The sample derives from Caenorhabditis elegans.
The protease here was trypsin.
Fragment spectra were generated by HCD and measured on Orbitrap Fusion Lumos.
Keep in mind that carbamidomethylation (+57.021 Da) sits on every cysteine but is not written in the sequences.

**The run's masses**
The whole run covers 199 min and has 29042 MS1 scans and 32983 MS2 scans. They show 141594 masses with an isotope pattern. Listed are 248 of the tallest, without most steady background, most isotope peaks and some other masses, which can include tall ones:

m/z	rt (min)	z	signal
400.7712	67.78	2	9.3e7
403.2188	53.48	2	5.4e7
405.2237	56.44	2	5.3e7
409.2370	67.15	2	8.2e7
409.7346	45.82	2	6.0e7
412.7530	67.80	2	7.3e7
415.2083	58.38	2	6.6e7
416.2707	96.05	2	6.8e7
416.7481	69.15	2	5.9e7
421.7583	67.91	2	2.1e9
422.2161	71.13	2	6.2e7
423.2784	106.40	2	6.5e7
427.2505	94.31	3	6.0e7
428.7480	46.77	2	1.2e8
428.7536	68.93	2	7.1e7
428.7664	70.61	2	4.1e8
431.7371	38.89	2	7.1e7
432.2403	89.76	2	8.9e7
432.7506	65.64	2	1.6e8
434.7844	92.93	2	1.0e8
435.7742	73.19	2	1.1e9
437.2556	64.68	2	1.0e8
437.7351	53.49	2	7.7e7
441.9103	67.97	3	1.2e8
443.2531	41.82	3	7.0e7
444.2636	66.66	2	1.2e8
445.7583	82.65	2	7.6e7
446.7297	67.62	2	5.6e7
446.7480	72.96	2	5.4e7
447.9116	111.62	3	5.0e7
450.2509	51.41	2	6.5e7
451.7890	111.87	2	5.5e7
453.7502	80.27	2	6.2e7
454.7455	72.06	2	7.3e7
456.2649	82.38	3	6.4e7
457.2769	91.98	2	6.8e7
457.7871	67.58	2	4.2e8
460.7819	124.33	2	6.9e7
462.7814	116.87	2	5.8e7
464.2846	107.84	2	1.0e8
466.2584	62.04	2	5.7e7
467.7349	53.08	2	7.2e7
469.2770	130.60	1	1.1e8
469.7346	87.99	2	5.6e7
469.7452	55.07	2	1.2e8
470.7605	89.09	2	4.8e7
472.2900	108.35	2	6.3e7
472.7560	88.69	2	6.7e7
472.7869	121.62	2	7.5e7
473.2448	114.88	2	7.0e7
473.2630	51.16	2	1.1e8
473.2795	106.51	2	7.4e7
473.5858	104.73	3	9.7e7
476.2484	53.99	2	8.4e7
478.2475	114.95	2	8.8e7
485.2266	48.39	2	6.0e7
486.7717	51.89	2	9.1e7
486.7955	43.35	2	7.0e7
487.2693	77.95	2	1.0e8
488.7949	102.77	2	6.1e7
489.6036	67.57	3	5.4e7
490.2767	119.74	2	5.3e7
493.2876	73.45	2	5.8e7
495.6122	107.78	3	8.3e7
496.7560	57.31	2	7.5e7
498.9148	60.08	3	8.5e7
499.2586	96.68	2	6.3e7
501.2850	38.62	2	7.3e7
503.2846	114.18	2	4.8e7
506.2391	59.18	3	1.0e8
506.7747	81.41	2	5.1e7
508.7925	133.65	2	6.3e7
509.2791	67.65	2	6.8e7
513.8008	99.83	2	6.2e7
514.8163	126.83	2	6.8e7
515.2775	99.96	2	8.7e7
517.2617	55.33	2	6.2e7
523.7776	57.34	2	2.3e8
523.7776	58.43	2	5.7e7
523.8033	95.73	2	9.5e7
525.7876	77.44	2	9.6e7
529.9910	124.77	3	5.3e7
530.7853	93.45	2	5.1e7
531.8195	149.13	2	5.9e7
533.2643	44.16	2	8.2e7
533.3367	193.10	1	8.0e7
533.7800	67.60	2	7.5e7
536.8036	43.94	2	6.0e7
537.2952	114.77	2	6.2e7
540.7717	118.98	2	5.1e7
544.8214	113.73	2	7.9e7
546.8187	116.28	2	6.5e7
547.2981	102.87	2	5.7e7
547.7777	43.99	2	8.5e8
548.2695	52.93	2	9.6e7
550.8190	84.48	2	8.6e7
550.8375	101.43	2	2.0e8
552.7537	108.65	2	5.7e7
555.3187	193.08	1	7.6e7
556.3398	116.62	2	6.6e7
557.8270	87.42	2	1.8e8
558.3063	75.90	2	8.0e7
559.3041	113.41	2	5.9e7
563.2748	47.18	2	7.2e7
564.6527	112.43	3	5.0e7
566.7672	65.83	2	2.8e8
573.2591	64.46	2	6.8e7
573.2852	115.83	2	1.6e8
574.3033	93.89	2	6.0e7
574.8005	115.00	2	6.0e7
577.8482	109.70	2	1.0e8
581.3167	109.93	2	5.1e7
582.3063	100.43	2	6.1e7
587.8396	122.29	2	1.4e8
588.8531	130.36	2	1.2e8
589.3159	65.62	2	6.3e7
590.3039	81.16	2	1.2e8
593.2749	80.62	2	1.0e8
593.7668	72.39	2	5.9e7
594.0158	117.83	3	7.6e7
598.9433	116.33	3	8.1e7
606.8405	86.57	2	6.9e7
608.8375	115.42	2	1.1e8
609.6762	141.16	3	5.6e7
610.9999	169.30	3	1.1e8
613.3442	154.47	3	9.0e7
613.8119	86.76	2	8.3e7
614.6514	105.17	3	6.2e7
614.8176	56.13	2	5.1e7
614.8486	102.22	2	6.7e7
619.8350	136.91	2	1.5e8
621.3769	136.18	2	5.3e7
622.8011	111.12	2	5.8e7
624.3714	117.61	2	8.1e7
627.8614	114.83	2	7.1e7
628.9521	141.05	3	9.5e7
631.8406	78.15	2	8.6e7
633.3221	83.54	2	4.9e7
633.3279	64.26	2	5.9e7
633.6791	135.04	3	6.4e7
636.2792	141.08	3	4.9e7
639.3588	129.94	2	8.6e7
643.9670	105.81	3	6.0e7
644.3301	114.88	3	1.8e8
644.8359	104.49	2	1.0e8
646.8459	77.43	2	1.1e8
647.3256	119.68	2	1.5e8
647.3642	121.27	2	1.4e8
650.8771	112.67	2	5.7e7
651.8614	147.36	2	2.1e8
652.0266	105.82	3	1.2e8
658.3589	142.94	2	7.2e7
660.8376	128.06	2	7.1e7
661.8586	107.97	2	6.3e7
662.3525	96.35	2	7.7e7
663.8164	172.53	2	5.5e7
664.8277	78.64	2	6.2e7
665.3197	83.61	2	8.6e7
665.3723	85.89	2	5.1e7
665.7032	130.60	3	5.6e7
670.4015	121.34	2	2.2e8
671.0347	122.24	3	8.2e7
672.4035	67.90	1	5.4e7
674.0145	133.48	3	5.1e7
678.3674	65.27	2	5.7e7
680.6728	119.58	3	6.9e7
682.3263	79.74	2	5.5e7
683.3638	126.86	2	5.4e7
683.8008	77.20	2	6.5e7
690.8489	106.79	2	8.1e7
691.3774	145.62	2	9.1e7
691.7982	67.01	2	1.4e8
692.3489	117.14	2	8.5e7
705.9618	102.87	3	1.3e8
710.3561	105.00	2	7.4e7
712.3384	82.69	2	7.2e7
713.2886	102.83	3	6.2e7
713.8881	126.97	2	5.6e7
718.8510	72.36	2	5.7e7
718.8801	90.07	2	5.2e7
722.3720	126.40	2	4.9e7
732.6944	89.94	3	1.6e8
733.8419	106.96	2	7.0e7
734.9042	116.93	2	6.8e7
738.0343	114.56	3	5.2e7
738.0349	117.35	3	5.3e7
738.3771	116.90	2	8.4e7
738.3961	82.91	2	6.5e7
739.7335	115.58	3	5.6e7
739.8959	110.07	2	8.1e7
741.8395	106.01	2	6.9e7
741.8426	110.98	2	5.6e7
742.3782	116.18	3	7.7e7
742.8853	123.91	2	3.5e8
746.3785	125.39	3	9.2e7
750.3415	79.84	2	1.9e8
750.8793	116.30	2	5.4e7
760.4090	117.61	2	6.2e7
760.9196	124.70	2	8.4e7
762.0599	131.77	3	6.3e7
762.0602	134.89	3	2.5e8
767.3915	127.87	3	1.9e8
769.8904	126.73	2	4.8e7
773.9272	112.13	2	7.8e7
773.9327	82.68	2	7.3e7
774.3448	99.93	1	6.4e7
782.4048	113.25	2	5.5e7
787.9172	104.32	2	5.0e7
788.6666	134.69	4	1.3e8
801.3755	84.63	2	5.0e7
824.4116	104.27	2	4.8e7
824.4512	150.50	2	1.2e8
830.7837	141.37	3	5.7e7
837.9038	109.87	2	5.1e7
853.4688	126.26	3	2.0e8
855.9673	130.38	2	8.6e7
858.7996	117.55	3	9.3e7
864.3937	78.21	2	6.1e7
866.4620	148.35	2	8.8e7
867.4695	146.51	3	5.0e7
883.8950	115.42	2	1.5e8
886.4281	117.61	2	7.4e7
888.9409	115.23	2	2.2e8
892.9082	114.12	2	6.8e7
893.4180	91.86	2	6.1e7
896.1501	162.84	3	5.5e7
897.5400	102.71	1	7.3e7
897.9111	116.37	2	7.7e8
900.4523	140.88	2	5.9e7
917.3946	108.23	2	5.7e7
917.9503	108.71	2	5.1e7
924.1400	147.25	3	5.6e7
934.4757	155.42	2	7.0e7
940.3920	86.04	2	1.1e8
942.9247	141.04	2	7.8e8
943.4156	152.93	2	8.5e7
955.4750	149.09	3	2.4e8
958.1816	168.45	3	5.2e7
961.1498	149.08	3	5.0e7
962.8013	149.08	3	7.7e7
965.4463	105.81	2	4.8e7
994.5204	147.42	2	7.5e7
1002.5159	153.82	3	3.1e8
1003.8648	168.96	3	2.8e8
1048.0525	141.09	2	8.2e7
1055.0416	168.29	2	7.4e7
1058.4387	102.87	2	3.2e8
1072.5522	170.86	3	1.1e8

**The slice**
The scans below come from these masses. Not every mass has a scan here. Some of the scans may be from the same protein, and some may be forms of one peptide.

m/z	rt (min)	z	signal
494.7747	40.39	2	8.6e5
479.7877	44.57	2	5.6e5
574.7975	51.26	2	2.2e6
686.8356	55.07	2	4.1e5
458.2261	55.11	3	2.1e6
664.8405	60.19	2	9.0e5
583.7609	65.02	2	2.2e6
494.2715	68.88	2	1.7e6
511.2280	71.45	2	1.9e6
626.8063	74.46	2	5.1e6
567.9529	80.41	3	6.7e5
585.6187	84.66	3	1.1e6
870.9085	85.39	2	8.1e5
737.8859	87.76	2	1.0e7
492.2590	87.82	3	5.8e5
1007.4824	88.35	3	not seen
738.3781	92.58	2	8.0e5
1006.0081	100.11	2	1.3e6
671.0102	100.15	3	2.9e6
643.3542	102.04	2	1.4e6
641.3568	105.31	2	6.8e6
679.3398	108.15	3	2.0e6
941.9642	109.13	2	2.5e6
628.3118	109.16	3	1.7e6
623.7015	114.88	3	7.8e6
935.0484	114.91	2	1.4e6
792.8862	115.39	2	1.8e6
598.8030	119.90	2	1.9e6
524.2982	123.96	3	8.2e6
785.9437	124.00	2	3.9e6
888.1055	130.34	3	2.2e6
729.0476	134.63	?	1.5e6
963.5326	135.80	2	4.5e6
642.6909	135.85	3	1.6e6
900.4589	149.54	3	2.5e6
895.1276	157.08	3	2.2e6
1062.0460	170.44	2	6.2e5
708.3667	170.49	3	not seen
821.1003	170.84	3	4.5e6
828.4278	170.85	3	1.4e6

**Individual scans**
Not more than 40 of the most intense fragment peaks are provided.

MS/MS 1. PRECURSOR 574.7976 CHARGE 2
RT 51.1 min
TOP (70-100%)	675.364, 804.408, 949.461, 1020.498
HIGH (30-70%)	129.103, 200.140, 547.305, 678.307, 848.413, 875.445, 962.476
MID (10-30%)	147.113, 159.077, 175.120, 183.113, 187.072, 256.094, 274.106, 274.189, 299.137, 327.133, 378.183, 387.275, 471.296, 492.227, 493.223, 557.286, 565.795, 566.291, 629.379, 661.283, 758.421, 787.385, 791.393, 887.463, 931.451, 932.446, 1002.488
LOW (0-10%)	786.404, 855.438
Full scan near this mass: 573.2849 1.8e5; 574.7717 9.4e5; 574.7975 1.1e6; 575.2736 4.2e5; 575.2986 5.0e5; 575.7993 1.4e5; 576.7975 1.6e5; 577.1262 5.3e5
Best candidate: KATGIWNCAK (99%)
Peak assignments: y8 (949.461), y9 (1020.498), y5 (678.307), y1-H2O (129.103), y7 (848.413), b2 (200.140), parent-NH3 2+ (566.291), y3 (378.183), y4 (492.227), parent-H2O 2+ (565.795), b5 (471.296), internal TG (159.077), b8 isotope (932.446), b8 (931.451), b9 (1002.488), y1 (147.113), y6 (791.393), y5-NH3 (661.283), b2-NH3 (183.113)
Likely interfering peptide: ADSAEQCLVR [z=2] - y1 (175.120), b2 (187.072), b3 (274.106), y2 (274.189), y3 (387.275), y4 (547.305), y5 (675.364), y6 (804.408), y7 (875.445), y8 (962.476)

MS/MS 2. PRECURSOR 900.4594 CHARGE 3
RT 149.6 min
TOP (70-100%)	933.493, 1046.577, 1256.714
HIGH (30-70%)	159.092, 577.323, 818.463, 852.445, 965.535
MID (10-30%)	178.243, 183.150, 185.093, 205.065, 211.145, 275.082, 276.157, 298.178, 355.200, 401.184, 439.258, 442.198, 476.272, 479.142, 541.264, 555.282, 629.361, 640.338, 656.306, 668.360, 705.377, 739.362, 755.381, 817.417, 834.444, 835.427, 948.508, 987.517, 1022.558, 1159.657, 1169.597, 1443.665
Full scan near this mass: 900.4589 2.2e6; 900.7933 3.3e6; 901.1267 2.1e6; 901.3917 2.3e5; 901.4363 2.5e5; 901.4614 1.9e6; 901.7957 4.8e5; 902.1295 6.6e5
Best candidate: SPLPENTLIGM(+15.99)CNPLLDIQTTVEK (99%)
Peak assignments: y9 (1046.577), y11 (1256.714), y8 (933.493), b9 (965.535), y5 (577.323), b8 (852.445), y7 (818.463), y6 (705.377), b9-NH3 (948.508), internal PL-CO (183.150), internal PENTLI (668.360), y10 (1159.657), internal PLLD (439.258), internal CN (275.082), b10 (1022.558), b2 (185.093), b3 (298.178), b13 (1443.665), internal PL (211.145), b8-NH3 (835.427), b7 (739.362), internal PENTL (555.282), y4 (476.272), b11 (1169.597), internal GM(+15.99)CN (479.142), b8-H2O (834.444), internal GM(+15.99) (205.065), y2 (276.157), internal PENT (442.198)

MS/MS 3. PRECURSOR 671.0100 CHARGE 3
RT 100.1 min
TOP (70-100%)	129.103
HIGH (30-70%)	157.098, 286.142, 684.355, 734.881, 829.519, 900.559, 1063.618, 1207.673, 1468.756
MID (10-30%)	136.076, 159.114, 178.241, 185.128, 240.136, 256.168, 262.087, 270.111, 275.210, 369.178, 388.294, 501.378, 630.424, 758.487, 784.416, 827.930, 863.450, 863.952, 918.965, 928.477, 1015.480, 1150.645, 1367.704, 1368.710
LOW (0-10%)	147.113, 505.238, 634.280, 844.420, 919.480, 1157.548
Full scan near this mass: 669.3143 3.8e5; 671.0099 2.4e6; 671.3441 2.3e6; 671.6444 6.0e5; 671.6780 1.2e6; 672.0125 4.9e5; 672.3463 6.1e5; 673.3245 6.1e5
Best candidate: GVEASVTCGSYAAQEIIKK (99%)
Peak assignments: a2 (129.103), y13 2+ (734.881), y11 (1207.673), b2 (157.098), y12 2+ (684.355), y8 (900.559), y9 (1063.618), b3 (286.142), y7 (829.519), y13 (1468.756), y16 2+ isotope (863.952), y15 2+ (827.930), y12 isotope (1368.710), y12 (1367.704), y2 (275.210), y16 2+ (863.450), y14 2+ (784.416), y10 (1150.645), y3 (388.294), Imm-Y (136.076), internal TC (262.087), y4 (501.378), y17-H2O 2+ (918.965), y6 (758.487), y5 (630.424), y1 (147.113)

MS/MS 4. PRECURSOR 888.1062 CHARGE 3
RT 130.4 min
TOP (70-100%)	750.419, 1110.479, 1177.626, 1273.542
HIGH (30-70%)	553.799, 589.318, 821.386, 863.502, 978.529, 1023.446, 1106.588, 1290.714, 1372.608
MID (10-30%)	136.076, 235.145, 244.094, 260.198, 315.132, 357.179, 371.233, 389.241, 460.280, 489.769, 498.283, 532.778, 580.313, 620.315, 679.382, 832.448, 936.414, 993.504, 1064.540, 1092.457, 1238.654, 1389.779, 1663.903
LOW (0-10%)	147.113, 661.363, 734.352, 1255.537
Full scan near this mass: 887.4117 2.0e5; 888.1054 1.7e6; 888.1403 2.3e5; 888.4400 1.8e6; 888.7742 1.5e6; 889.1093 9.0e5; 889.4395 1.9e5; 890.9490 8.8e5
Best candidate: LTLHDVAIDQALVYSSDSNCAELK (99%)
Peak assignments: b11 (1177.626), y11 (1273.542), y10 (1110.479), b7 (750.419), b8 (863.502), y9 (1023.446), b11 2+ (589.318), b10 2+ (553.799), b9 (978.529), y12 (1372.608), y7 (821.386), b12 (1290.714), b10 (1106.588), b9 2+ (489.769), y8 (936.414), internal DQ (244.094), b6 (679.382), Imm-Y (136.076), y5 (620.315), y2 (260.198), b5 (580.313), internal DQA (315.132), b13 (1389.779), y4 (460.280), y3 (389.241), y3-H2O (371.233), internal IDQ (357.179), y6 (734.352), y11-H2O (1255.537), y1 (147.113), b6-H2O (661.363)

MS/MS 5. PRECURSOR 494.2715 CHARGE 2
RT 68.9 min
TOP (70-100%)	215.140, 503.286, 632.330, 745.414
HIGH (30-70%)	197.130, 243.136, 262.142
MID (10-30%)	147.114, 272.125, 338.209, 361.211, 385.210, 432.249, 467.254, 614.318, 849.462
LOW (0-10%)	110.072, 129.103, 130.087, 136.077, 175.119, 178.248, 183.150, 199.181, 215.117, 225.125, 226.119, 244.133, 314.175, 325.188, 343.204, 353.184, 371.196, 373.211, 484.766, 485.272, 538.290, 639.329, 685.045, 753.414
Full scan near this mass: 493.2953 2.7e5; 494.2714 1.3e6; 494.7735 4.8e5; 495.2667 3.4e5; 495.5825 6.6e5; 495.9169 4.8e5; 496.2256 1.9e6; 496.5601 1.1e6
Best candidate: EIIEAAVDK (99%)
Peak assignments: a2 (215.140), y6 (632.330), y7 (745.414), y5 (503.286), y2 (262.142), b2 (243.136), y6-H2O (614.318), y4 (432.249), y3 (361.211), internal IEAA (385.210), b3-H2O (338.209), y1 (147.114), internal EAA (272.125), b4-H2O (467.254), b2-H2O (225.125), y2-H2O (244.133), y1-H2O (129.103), parent-H2O 2+ (485.272), internal IEA (314.175), y7 2+ (373.211), b5-H2O (538.290), internal EAAV (371.196), y3-H2O (343.204), y1-NH3 (130.087)

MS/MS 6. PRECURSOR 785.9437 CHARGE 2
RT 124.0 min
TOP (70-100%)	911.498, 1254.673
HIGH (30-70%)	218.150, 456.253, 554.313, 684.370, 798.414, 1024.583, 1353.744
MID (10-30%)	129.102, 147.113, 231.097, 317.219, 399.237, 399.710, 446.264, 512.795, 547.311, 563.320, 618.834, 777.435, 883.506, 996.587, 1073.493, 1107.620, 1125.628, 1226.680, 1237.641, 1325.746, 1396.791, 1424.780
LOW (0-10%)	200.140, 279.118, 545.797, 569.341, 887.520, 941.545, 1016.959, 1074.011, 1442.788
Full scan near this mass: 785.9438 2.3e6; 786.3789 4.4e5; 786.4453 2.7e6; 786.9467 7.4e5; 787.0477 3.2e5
Best candidate: RIEGLDNLITEVAK (99%)
Peak assignments: b11 (1254.673), b8 (911.498), b9 (1024.583), b7 (798.414), y2 (218.150), b12 (1353.744), b6 (684.370), b10-H2O 2+ (554.313), b13 (1424.780), y5 (547.311), b10 2+ (563.320), y1 (147.113), y3 (317.219), b9 2+ (512.795), b10 (1125.628), a9 (996.587), a12 (1325.746), parent-NH3 2+ (777.435), y1-H2O (129.102), a11 (1226.680), a13 (1396.791), internal TE (231.097), b11-H2O 2+ (618.834), b10-H2O (1107.620), b3 (399.237), a8 (883.506), b11-NH3 (1237.641), y4 (446.264), b7 2+ (399.710), y2-H2O (200.140), b5 (569.341), y8 (887.520)

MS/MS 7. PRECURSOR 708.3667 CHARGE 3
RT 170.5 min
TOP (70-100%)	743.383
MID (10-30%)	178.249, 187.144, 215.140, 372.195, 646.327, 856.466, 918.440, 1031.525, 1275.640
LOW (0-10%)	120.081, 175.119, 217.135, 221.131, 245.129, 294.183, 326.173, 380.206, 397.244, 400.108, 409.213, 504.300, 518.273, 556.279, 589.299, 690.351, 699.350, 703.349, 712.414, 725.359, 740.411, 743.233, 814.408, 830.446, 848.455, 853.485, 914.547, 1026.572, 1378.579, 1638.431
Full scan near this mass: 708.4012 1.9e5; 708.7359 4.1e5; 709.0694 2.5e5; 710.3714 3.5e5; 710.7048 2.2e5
Best candidate: TFTLNLSAPFISQFFFDK (90%)
Peak assignments: y7 (918.440), y8 (1031.525), y10 (1275.640), Imm-F (120.081), y3 (409.213), y5 (703.349), y4 (556.279), b8-H2O (830.446), a2 (221.131), b8 (848.455)

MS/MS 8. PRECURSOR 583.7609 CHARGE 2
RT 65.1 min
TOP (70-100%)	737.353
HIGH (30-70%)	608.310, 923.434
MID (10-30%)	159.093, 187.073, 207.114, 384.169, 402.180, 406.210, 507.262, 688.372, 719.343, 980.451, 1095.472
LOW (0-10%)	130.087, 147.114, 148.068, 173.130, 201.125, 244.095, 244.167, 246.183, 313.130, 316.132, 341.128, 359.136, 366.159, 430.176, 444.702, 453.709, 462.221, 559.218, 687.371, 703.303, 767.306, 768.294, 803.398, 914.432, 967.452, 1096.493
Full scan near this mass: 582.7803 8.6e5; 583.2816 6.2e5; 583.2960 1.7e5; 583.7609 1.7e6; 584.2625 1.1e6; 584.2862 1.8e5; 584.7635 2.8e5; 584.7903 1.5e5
Best candidate: AN(+0.98)GWETTCVK (98%)
Peak assignments: y6 (737.353), y5 (608.310), y7 (923.434), y8 (980.451), Imm-W (159.093), a4 (402.180), y6-H2O (719.343), y4 (507.262), y3 (406.210), b2 (187.073), internal N(+0.98)GW (359.136), y1 (147.114), y7-NH3 2+ (453.709), b3 (244.095), y2 (246.183), b4 (430.176), y7 2+ (462.221), y1-NH3 (130.087), internal WE (316.132), b5 (559.218)

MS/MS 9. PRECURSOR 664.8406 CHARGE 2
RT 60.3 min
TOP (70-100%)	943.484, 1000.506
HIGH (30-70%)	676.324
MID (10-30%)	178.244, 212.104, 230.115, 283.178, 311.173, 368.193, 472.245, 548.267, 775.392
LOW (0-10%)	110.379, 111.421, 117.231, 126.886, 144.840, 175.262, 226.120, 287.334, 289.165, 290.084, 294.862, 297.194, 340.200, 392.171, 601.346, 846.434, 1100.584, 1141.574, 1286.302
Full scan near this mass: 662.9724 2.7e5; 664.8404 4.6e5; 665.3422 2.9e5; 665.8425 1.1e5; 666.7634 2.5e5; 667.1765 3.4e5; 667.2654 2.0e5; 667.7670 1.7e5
Best candidate: AGTVGPAVQGVGCR (99%)
Peak assignments: y10 (1000.506), y9 (943.484), y6 (676.324), y7 (775.392), y9 2+ (472.245), y5 (548.267), b3 (230.115), b3-H2O (212.104), b5-H2O (368.193), b4-H2O (311.173), y3 (392.171), y8 (846.434), internal GPA (226.120)

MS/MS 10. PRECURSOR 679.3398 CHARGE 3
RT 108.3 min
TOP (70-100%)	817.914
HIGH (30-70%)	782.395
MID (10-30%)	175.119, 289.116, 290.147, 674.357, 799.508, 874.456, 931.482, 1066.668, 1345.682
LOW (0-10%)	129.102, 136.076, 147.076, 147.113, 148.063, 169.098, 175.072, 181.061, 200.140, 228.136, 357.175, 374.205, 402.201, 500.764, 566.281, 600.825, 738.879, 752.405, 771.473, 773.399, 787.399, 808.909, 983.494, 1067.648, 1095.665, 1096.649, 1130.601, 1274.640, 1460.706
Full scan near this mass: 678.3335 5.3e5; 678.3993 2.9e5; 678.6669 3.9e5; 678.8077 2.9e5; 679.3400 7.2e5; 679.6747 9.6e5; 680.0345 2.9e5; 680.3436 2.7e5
Best candidate: SSNIASEFSIGRPATIDDR (99%)
Peak assignments: y15 2+ (817.914), y14 2+ (782.395), y2 (290.147), y16 2+ (874.456), y12 2+ (674.357), y1 (175.119), b3 (289.116), y17 2+ (931.482), y13 2+ (738.879), y7 (787.399), y15-H2O 2+ (808.909), internal NI-CO (200.140), a4 (374.205), y11 2+ (600.825), y9-NH3 (983.494), b4 (402.201), y9 2+ (500.764), internal PA (169.098), internal NI (228.136), a2 (147.076), b2 (175.072)

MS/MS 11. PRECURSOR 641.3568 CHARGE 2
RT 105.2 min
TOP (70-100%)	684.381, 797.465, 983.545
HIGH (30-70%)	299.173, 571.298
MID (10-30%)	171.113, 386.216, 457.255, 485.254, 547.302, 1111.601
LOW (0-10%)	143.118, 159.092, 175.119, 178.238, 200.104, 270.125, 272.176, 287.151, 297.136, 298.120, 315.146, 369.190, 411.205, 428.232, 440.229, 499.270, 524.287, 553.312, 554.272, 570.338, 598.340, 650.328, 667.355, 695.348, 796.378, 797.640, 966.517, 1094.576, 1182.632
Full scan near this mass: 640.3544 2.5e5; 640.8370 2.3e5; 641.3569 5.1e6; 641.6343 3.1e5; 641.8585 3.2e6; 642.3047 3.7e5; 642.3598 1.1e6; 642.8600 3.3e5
Best candidate: VAQWILNAPNR (99%)
Peak assignments: y6 (684.381), y8 (983.545), y7 (797.465), y5 (571.298), b3 (299.173), y4 (457.255), y3 (386.216), b4 (485.254), b2 (171.113), y9 (1111.601), y9-NH3 (1094.576), y3-NH3 (369.190), internal QW (315.146), internal AQ (200.104), internal QW-CO (287.151), b5 (598.340), a2 (143.118), y4-NH3 (440.229), y1 (175.119), y10 (1182.632), y6-NH3 (667.355), y5-NH3 (554.272), y8-NH3 (966.517), internal AQWI (499.270), internal QWI (428.232), Imm-W (159.092), a5 (570.338)

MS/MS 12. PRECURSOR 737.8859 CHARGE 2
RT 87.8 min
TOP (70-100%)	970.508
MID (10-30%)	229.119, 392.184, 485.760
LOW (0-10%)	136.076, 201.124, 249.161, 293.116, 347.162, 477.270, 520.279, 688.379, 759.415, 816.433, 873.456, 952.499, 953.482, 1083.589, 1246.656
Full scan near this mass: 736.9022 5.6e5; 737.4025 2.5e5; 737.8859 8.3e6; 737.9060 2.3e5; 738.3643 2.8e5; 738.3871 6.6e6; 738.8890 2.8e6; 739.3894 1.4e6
Best candidate: VEYIPGGAAQNSLR (99%)
Peak assignments: y10 (970.508), b2 (229.119), b3 (392.184), y10 2+ (485.760), y9 (873.456), Imm-Y (136.076), y10-NH3 (953.482), a2 (201.124), y12 (1246.656), y8 (816.433), y11 (1083.589), y6 (688.379), y10-H2O (952.499), internal EY (293.116), y7 (759.415)

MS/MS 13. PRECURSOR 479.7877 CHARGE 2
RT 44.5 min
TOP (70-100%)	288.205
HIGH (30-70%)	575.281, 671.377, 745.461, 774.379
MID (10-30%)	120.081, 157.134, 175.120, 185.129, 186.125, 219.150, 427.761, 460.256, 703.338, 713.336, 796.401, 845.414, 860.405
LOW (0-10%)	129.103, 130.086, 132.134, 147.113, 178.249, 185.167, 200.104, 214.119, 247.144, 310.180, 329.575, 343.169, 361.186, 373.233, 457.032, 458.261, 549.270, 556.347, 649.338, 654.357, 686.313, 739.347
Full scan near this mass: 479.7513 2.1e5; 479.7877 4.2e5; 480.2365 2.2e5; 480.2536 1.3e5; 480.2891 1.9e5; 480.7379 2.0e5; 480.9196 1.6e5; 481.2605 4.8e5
Best candidate: no reliable match

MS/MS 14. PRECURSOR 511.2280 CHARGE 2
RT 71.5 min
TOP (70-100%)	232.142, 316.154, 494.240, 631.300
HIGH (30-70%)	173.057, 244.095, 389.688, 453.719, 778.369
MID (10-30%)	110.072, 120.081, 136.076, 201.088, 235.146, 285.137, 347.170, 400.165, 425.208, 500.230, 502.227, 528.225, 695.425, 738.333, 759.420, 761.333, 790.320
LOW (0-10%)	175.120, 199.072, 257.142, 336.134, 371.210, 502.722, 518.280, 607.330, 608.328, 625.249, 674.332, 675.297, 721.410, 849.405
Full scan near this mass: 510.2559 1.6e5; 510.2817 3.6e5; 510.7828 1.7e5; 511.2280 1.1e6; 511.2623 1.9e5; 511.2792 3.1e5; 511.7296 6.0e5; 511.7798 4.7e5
Best candidate: DGAFHFDGR (99%)
Peak assignments: y5 (631.300), y4 (494.240), y2 (232.142), y5 2+ (316.154), y6 (778.369), b3 (244.095), y8 2+ (453.719), b2 (173.057), y6 2+ (389.688), y3 (347.170), Imm-F (120.081), internal FH (285.137), b5 (528.225), b7 (790.320), Imm-H (110.072), y7 2+ (425.208), parent-H2O 2+ (502.227), a5 (500.230), internal HFD (400.165), y1 (175.120), parent-NH3 2+ (502.722), b6 (675.297), y7 (849.405), internal FH-CO (257.142)

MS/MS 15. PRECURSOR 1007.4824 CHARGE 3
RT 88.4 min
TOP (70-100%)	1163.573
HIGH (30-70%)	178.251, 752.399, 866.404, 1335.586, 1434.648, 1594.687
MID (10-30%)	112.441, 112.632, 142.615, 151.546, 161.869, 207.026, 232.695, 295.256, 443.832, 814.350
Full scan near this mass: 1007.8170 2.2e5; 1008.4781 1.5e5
Best candidate: unknown

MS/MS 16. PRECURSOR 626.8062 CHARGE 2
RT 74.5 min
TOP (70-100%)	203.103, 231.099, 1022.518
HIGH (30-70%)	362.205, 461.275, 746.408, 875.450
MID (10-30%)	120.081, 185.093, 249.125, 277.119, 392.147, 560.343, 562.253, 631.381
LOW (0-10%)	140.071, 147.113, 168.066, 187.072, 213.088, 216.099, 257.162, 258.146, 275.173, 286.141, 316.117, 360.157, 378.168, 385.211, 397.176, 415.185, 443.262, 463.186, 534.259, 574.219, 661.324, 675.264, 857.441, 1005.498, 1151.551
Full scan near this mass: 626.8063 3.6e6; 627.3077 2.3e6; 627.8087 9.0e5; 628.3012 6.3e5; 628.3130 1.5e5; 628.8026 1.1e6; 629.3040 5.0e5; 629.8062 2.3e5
Best candidate: TEFEDAVVSQK (99%)
Peak assignments: y9 (1022.518), a2 (203.103), b2 (231.099), y7 (746.408), y3 (362.205), y8 (875.450), y4 (461.275), y6 (631.381), y5 (560.343), internal EF-CO (249.125), internal EF (277.119), Imm-F (120.081), internal FED (392.147), b3 (378.168), internal FEDA (463.186), y8-H2O (857.441), y2 (275.173), internal DAV (286.141), y1 (147.113), y2-NH3 (258.146), internal EDAV (415.185), internal SQ (216.099), b3-H2O (360.157), y9-NH3 (1005.498), b2-H2O (213.088), internal DAVV (385.211), internal DA (187.072), b6-H2O (675.264), internal EDA (316.117), y2-H2O (257.162), y4-H2O (443.262)

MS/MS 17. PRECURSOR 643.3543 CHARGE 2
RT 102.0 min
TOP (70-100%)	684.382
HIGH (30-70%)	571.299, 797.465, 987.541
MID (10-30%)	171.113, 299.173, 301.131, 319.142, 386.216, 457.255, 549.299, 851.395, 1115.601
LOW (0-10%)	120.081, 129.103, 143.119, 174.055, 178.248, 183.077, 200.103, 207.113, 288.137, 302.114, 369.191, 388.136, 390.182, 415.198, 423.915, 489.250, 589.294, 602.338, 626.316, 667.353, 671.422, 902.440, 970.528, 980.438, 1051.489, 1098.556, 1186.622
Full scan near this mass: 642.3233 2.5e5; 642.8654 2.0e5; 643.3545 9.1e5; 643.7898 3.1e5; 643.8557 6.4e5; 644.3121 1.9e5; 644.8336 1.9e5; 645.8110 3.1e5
Against scan 11, this peptide measures about 3.99 Da heavier. Recurring here: scan 11's b2, b3, y3, y4, y5, y6 and y7. Moved by the same mass: scan 11's b4 to 489.250, b5 to 602.338, y8 to 987.541, y9 to 1115.601.
Best candidate: VAQW(+3.99)ILNAPNR (90%)
Peak assignments: y6 (684.382), y8 (987.541), y7 (797.465), y5 (571.299), y3 (386.216), y4 (457.255), b3 (299.173), internal QW(+3.99) (319.142), y9 (1115.601), b2 (171.113), internal AQ (200.103), b4 (489.250), y3-NH3 (369.191), y6-NH3 (667.353), a2 (143.119), b5 (602.338)

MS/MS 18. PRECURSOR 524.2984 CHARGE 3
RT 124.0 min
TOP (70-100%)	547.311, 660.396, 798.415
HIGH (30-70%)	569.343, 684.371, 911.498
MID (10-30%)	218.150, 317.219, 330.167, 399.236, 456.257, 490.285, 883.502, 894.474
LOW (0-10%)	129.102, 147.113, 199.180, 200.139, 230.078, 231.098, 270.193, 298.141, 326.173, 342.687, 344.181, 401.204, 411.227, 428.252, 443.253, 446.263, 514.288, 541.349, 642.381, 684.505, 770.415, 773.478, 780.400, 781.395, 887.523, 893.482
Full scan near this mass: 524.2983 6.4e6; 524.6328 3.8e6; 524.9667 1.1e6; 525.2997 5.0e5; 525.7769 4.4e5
Same neutral mass as scan 6, at another charge and at about the same time. Recurring here: that scan's b7, b8, y1, y2, y3, y4, y5 and y8.
Best candidate: RIEGLDNLITEVAK (99%)
Peak assignments: b7 (798.415), y5 (547.311), y6 (660.396), b6 (684.371), b5 (569.343), b8 (911.498), b4 (456.257), y2 (218.150), y3 (317.219), a8 (883.502), internal TEV (330.167), b3 (399.236), b8-NH3 (894.474), internal TE (231.098), y4 (446.263), y7 (773.478), internal DN (230.078), a5 (541.349), y2-H2O (200.139), internal TEVA (401.204), b7-NH3 (781.395), internal ITE-H2O (326.173), b7-H2O (780.400), internal ITE (344.181), y1 (147.113), internal ITEV (443.253), b2 (270.193), y8 (887.523), a7 (770.415), y4-H2O (428.252), y1-H2O (129.102), b8-H2O (893.482), y6-H2O (642.381), b6 2+ (342.687)

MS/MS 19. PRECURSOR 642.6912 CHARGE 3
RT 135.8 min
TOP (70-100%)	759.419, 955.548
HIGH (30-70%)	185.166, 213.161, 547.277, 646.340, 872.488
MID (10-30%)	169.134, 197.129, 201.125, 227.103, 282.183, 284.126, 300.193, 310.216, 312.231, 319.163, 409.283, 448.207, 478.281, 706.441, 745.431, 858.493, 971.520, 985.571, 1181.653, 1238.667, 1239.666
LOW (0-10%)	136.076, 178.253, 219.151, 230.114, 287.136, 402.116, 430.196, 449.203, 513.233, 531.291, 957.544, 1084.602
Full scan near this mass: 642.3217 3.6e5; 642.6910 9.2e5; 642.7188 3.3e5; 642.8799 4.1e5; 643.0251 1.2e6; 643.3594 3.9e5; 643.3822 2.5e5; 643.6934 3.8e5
Best candidate: LVVFTQGPEPVIVVEGDK (99%)
Peak assignments: y7 (759.419), y9 (955.548), y6 (646.340), b2 (213.161), a2 (185.166), y5 (547.277), y4 (448.207), internal PV-CO (169.134), y8 (858.493), internal PV (197.129), y12 isotope (1239.666), b3 (312.231), y9 2+ (478.281), y12 (1238.667), internal PE (227.103), y3 (319.163), y11 (1181.653), b7 (745.431), b9 (971.520), internal GPE (284.126), internal PVI (310.216), internal PVIV (409.283), internal TQ (230.114), y4-H2O (430.196), y10 (1084.602), internal TQG (287.136)

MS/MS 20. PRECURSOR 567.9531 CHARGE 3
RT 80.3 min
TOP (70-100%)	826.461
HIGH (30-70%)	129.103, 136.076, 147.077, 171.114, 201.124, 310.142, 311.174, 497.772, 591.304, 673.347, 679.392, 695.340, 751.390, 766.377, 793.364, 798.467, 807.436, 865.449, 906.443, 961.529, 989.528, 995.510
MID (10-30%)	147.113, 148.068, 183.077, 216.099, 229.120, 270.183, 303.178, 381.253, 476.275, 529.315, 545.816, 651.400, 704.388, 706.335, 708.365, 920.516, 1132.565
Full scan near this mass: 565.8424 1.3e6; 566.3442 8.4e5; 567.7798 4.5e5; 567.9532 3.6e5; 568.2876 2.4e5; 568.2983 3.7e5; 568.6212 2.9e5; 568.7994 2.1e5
Best candidate: EAGVNVHYQIN(+0.98)ETVK (99%)
Peak assignments: y11 2+ (673.347), y8 (995.510), y1-H2O (129.103), y5 (591.304), Imm-Y (136.076), y13 2+ (751.390), b2-H2O (183.077), y4 (476.275), y6 (704.388), y1 (147.113), y9 (1132.565)

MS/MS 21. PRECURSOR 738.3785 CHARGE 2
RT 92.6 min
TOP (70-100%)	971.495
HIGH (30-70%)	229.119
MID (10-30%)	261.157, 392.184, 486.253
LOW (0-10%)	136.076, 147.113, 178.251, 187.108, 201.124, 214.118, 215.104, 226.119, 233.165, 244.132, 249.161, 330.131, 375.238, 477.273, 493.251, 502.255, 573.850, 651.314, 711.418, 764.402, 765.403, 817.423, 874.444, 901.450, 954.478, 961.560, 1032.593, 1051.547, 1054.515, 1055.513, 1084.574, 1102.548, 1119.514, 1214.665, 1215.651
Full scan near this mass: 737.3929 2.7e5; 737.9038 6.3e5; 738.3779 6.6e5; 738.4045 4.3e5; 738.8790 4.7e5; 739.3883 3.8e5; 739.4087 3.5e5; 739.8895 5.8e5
Compared with scan 12, the neutral mass is about 0.99 Da heavier. Recurring here: that scan's b2 and b3. Moved by the same mass, divided by the ion's charge: that scan's y8 to 817.423, y9 to 874.444, y10 to 971.495, y10 2+ to 486.253, y11 to 1084.574.
Best candidate: VEYIPGGAAQN(+0.98)SLR (85%); alternatively VEYIPGGAAQ(+0.98)NSLR (5%)
Too few site-determining ions to place the modification firmly.
Peak assignments (top candidate): y10 (971.495), b2 (229.119), b3 (392.184), y10 2+ (486.253), Imm-Y (136.076), y9 (874.444), y11 (1084.574), y3 (375.238), a2 (201.124), y10-NH3 (954.478), y8 (817.423)

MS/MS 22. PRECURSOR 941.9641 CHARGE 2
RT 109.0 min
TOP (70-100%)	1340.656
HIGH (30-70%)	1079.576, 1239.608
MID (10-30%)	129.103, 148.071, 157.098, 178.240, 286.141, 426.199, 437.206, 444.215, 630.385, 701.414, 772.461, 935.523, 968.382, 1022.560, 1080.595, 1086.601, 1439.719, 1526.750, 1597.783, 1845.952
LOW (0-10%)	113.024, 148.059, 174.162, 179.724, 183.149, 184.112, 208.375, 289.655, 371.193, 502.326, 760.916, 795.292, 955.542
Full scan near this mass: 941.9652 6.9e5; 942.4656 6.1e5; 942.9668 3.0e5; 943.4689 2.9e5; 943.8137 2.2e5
Relative to scan 3, this peptide measures about 128.09 Da lighter. Recurring here: scan 3's b2 and b3. Moved by the same mass: scan 3's y5 to 502.326 (y4 here), y6 to 630.385 (y5 here), y7 to 701.414 (y6 here), y8 to 772.461 (y7 here), y9 to 935.523 (y8 here).
Best candidate: GVEASVTCGSYAAQEIIK (99%)
Peak assignments: y12 (1340.656), y11 (1239.608), y10 (1079.576), y7 (772.461), b3 (286.141), b2 (157.098), a2 (129.103), y6 (701.414), y13 (1439.719), y14 (1526.750), y9 (1022.560), y5 (630.385), b5 (444.215), y8 (935.523), b5-H2O (426.199), y15 (1597.783), internal QEI (371.193), y4 (502.326)

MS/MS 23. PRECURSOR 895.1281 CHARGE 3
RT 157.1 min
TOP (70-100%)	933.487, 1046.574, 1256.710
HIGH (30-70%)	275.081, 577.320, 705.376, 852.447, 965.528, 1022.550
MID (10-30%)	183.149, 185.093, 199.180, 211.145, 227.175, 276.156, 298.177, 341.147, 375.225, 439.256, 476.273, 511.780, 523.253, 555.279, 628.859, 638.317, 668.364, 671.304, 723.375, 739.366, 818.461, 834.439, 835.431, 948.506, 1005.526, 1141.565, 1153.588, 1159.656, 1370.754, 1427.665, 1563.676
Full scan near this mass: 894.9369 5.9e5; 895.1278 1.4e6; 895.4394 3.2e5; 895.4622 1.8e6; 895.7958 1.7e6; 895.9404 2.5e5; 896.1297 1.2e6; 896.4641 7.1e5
Relative to scan 2, the neutral mass is about 15.99 Da lighter. Recurring here: scan 2's y4, y5, y6, y7, y8, y9, y10 and y11. Moved by the same mass: that scan's b11 to 1153.588, b13 to 1427.665.
Best candidate: SPLPENTLIGMCNPLLDIQTTVEK (95%)
Peak assignments: y9 (1046.574), y8 (933.487), y11 (1256.710), b10 (1022.550), b9 (965.528), y6 (705.376), y5 (577.320), internal CN (275.081), b8 (852.447), internal PL-CO (183.149), b13 (1427.665), y7 (818.461), y4 (476.273), internal PLLD (439.256), b11 (1153.588), internal PL (211.145), internal LI-CO (199.180), y10 (1159.656), b7 (739.366), y11 2+ (628.859), internal PENTL (555.279), b9-NH3 (948.506), b2 (185.093), internal PENTLI (668.364), y12 (1370.754), b3 (298.177), y2 (276.156), b10-NH3 (1005.526), y3 (375.225), b6 (638.317), internal LI (227.175), b8-H2O (834.439), internal PEN (341.147)

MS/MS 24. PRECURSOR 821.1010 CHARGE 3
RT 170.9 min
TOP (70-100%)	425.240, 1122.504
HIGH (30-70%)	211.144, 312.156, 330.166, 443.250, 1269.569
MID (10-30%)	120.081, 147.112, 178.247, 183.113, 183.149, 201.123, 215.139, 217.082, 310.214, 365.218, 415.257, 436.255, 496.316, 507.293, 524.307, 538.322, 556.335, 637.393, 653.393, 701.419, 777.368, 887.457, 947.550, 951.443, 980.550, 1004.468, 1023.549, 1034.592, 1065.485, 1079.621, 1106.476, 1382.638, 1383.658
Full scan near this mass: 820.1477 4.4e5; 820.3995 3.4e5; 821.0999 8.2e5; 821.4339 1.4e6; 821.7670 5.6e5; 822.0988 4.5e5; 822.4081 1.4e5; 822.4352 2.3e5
Best candidate: LSEIIPLVDVLFGNEDEAAAFAK (99%)
Peak assignments: b4-H2O (425.240), y11 (1122.504), b4 (443.250), y12 (1269.569), b3 (330.166), b3-H2O (312.156), internal IP (211.144), internal PLVDV (524.307), b5 (556.335), Imm-F (120.081), internal PLVDVL (637.393), y10 (1065.485), internal PLV (310.214), y4 (436.255), b5-H2O (538.322), b2 (201.123), y5 (507.293), y3 (365.218), internal IP-CO (183.149), a4 (415.257), y9 (951.443), internal SE (217.082), b6 (653.393), y1 (147.112), y3 2+ (183.113), b10 (1079.621)
Likely interfering peptide: IAIM(+15.99)VDDIIDDAQSFVAAAEVLK [z=3] - y7 (701.419), b8 (887.457), y9 (947.550), y10 (1034.592)

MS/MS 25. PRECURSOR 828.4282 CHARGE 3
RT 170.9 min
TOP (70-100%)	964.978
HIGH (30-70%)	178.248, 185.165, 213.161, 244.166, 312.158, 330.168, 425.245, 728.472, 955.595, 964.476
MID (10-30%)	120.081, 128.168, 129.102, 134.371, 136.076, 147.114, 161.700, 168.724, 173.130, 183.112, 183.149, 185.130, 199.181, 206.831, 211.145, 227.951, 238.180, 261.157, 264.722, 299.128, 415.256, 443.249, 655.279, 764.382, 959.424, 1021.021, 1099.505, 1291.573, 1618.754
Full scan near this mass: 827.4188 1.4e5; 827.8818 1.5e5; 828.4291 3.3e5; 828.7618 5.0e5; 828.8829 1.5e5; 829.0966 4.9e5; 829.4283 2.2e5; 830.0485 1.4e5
Best candidate: LSEIIPLVDVLFGNEDEAAAFAK with a sodium ion in place of a proton (+21.982 Da); the site is not settled (40%); alternatively none of these (60%)
Peak assignments: y18 2+ isotope (964.978), y18 2+ (964.476), b3-H2O (312.158), b3 (330.168), b4-H2O (425.245), y12 (1291.573), y15 (1618.754), y19 2+ (1021.021), Imm-F (120.081), y1 (147.114), b4 (443.249), a4 (415.256), a2 (173.130), y1-H2O (129.102), y3 2+ (183.112)

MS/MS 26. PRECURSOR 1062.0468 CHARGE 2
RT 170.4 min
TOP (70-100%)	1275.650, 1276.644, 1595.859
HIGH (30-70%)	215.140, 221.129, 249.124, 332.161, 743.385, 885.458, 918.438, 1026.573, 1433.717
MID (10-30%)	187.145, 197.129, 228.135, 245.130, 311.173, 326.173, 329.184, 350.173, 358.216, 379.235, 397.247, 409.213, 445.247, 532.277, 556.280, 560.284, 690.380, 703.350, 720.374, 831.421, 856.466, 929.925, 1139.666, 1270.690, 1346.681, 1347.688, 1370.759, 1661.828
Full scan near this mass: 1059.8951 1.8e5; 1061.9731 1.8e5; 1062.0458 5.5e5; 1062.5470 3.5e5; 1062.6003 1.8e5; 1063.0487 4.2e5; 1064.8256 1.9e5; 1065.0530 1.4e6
The same neutral mass as scan 7, at another charge and at about the same time. Shared peaks include that scan's y3, y4, y5, y7 and y10.
Best candidate: TFTLNLSAPFISQFFFDK (99%)
Peak assignments: y10 isotope (1276.644), y10 (1275.650), y12 (1433.717), b3-H2O (332.161), b2 (249.124), y7 (918.438), a2 (221.129), y4 (556.280), y3 (409.213), y5 (703.350), y11 isotope (1347.688), b3 (350.173), y11 (1346.681), b4-H2O (445.247), internal TLN (329.184), b6 (690.380), internal TLN-H2O (311.173), internal PFI (358.216), b8-NH3 (831.421), internal PFISQF (720.374)

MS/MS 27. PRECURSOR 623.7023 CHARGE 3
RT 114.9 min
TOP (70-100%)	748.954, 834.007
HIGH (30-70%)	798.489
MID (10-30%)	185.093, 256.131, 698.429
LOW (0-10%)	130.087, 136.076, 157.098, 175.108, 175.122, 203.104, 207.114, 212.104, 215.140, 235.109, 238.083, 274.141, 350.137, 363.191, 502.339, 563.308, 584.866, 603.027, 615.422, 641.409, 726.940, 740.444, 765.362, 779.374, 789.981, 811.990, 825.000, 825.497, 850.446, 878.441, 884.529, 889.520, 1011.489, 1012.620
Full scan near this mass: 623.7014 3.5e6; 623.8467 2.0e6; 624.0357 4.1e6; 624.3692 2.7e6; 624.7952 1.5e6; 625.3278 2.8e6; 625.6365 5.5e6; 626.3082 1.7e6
Best candidate: TTAVTNLRPNSVLLTIR (99%)
Peak assignments: y15 2+ (834.007), y13 2+ (748.954), y14 2+ (798.489), y12 2+ (698.429), b3-H2O (256.131), b2-H2O (185.093), y9 (1012.620), b2 (203.104), a2 (175.108), y16 2+ (884.529), b3 (274.141), y11 2+ (641.409), y10 2+ (584.866), y5 (615.422), y15-NH3 2+ (825.497), y4 (502.339), y13-NH3 2+ (740.444), internal PN (212.104), y14-NH3 2+ (789.981), internal LT (215.140), y15-H2O 2+ (825.000), y1 (175.122)

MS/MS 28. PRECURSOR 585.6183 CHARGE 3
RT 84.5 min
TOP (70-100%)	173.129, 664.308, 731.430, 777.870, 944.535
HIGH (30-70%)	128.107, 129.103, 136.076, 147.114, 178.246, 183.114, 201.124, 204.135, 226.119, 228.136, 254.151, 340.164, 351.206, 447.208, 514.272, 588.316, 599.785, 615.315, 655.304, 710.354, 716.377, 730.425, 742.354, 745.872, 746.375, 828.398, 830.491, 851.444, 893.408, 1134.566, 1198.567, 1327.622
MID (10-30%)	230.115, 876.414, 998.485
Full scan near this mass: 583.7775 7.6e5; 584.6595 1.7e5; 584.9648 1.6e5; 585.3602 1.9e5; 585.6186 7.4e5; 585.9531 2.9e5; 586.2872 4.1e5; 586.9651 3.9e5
Best candidate: VTAGVEAEM(+15.99)HVTYFGK (99%)
Peak assignments: a2 (173.129), y14 2+ (777.870), y11 2+ (664.308), b2 (201.124), y2 (204.135), y13 2+ (742.354), b2-H2O (183.114), Imm-Y (136.076), y5 (615.315), y10 (1198.567), y15 2+ (828.398), b3-H2O (254.151), y3 (351.206), y1-H2O (129.103), y7 (851.444), y10-CH4SO (1134.566), y14-CH4SO 2+ isotope (746.375), y4 (514.272), y14-CH4SO 2+ (745.872), internal AGV (228.136), y13-CH4SO 2+ (710.354), y10 2+ (599.785), y11-H2O 2+ (655.304), y1 (147.114), y11 (1327.622), internal TAG (230.115), y8 (998.485)

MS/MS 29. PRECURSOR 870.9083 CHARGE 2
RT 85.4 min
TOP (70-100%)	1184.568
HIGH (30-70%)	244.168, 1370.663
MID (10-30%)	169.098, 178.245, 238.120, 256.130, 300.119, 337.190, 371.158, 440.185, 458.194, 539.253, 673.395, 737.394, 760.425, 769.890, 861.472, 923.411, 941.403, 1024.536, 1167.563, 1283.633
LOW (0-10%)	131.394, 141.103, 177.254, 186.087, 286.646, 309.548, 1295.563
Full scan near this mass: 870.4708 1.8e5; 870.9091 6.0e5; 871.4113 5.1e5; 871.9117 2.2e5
Best candidate: SDPASVCYTSGTTGLPK (99%)
Peak assignments: y11 (1184.568), y2 (244.168), y13 (1370.663), y10 (1024.536), y12 (1283.633), y9 (861.472), internal PAS (256.130), internal PAS-H2O (238.120), y15 2+ (769.890), b6-H2O (539.253), y8 (760.425), internal PA (169.098), y7 (673.395), b5 (458.194), b5-H2O (440.185), b3 (300.119), b4 (371.158), internal PA-CO (141.103)

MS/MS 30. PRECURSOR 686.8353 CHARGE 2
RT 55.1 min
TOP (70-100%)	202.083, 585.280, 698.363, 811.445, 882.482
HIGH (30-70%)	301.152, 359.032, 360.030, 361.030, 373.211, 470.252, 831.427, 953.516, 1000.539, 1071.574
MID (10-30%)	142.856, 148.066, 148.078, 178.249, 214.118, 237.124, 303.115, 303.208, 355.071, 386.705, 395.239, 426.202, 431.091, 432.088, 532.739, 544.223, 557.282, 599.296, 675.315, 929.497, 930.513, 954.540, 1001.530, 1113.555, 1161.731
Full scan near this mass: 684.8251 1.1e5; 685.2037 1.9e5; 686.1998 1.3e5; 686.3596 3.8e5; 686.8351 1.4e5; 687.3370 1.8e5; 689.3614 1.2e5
Best candidate: TGTCAALIN(+0.98)GTHR (99%)
Peak assignments: y8 (882.482), y7 (811.445), y6 (698.363), y5 (585.280), y4 (470.252), y9 (953.516), y10 (1113.555), b6-H2O (544.223), y10 2+ (557.282), y11-NH3 2+ (599.296), internal CAA (303.115), b7 (675.315)

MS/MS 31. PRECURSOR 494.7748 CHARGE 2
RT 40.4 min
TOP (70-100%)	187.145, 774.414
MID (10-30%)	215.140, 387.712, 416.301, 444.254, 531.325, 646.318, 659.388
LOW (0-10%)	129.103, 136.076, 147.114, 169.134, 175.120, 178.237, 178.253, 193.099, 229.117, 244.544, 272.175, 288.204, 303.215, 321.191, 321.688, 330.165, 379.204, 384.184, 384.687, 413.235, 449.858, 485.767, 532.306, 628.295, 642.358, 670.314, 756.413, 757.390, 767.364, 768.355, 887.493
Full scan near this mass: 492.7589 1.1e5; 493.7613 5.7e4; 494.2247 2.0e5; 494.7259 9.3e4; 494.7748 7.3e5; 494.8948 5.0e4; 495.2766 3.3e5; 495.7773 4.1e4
Best candidate: TLDQDLRK (99%)
Peak assignments: y6 (774.414), a2 (187.145), y5 (659.388), y3 (416.301), b2 (215.140), y7 2+ (444.254), y6 2+ (387.712), y4 (531.325), y5-NH3 2+ (321.688), y1 (147.114), b3 (330.165), y7 (887.493), y6-NH3 (757.390), y1-H2O (129.103), y5-NH3 (642.358), y6-H2O (756.413), y2 (303.215), parent-H2O 2+ (485.767), y5-H2O 2+ (321.191)

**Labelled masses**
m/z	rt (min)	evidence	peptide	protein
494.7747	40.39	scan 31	TLDQDLRK	F37C4.5
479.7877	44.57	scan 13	unknown	-
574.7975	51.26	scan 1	KATGIWNCAK	rpl-37A
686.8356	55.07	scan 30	TGTCAALIN(+0.98)GTHR	adk-1
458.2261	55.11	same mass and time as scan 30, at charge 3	TGTCAALIN(+0.98)GTHR	adk-1
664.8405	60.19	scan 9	AGTVGPAVQGVGCR	acs-11
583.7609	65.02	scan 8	AN(+0.98)GWETTCVK	adk-1
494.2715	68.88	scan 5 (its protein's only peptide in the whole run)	EIIEAAVDK	C27H6.8 (rests on one peptide)
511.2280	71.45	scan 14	DGAFHFDGR	F37C4.5
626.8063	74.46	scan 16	TEFEDAVVSQK	F37C4.5
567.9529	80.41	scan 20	EAGVNVHYQIN(+0.98)ETVK	adk-1
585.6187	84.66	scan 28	VTAGVEAEM(+15.99)HVTYFGK	F37C4.5
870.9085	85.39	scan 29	SDPASVCYTSGTTGLPK	acs-11
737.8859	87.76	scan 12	VEYIPGGAAQNSLR	adk-1
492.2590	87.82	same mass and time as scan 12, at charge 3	VEYIPGGAAQNSLR	adk-1
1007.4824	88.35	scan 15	unknown	-
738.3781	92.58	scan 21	VEYIPGGAAQN(+0.98)SLR (site uncertain)	adk-1
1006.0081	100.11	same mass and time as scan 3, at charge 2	GVEASVTCGSYAAQEIIKK	adk-1
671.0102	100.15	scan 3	GVEASVTCGSYAAQEIIKK	adk-1
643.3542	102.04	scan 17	VAQW(+3.99)ILNAPNR	adk-1
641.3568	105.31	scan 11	VAQWILNAPNR	adk-1
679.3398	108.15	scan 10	SSNIASEFSIGRPATIDDR	F37C4.5
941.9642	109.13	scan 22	GVEASVTCGSYAAQEIIK	adk-1
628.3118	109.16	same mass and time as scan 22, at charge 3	GVEASVTCGSYAAQEIIK	adk-1
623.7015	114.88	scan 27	TTAVTNLRPNSVLLTIR	F37C4.5
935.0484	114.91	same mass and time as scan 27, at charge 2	TTAVTNLRPNSVLLTIR	F37C4.5
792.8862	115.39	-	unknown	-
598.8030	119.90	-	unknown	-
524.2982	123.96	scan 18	RIEGLDNLITEVAK	F37C4.5
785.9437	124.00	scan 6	RIEGLDNLITEVAK	F37C4.5
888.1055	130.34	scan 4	LTLHDVAIDQALVYSSDSNCAELK	F37C4.5
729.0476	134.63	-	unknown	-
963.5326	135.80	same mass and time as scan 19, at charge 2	LVVFTQGPEPVIVVEGDK	adk-1
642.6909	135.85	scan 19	LVVFTQGPEPVIVVEGDK	adk-1
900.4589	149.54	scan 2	SPLPENTLIGM(+15.99)CNPLLDIQTTVEK	adk-1
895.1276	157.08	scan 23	SPLPENTLIGMCNPLLDIQTTVEK	adk-1
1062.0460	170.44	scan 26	TFTLNLSAPFISQFFFDK	adk-1
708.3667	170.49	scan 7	TFTLNLSAPFISQFFFDK	adk-1
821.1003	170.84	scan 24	LSEIIPLVDVLFGNEDEAAAFAK	adk-1
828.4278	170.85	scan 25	LSEIIPLVDVLFGNEDEAAAFAK with a sodium ion in place of a proton (+21.982 Da) (unlocalised) (only a guess)	adk-1, if the peptide is right

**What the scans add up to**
- Scans 2, 3, 7, 8, 11, 12, 17, 19, 20, 21, 22, 23, 24, 26 and 30: 11 peptides of Adenosine kinase (adk-1, Q93934). These scans cover residues 2-25, 58-82, 104-131, 190-240, 258-275 and 312-330 of its 342 residues. Scan 25 may belong here too.
- Scans 4, 6, 10, 14, 16, 18, 27, 28 and 31: 8 peptides of Protein F37C4.5 (F37C4.5, O44400). These scans cover residues 10-33, 117-130, 134-142, 167-174, 233-248, 337-355, 415-425 and 464-480 of its 556 residues.
- Scans 9 and 29: 2 peptides of Fatty Acid CoA Synthetase family (acs-11, Q20264). These scans cover residues 165-181 and 329-342 of its 505 residues.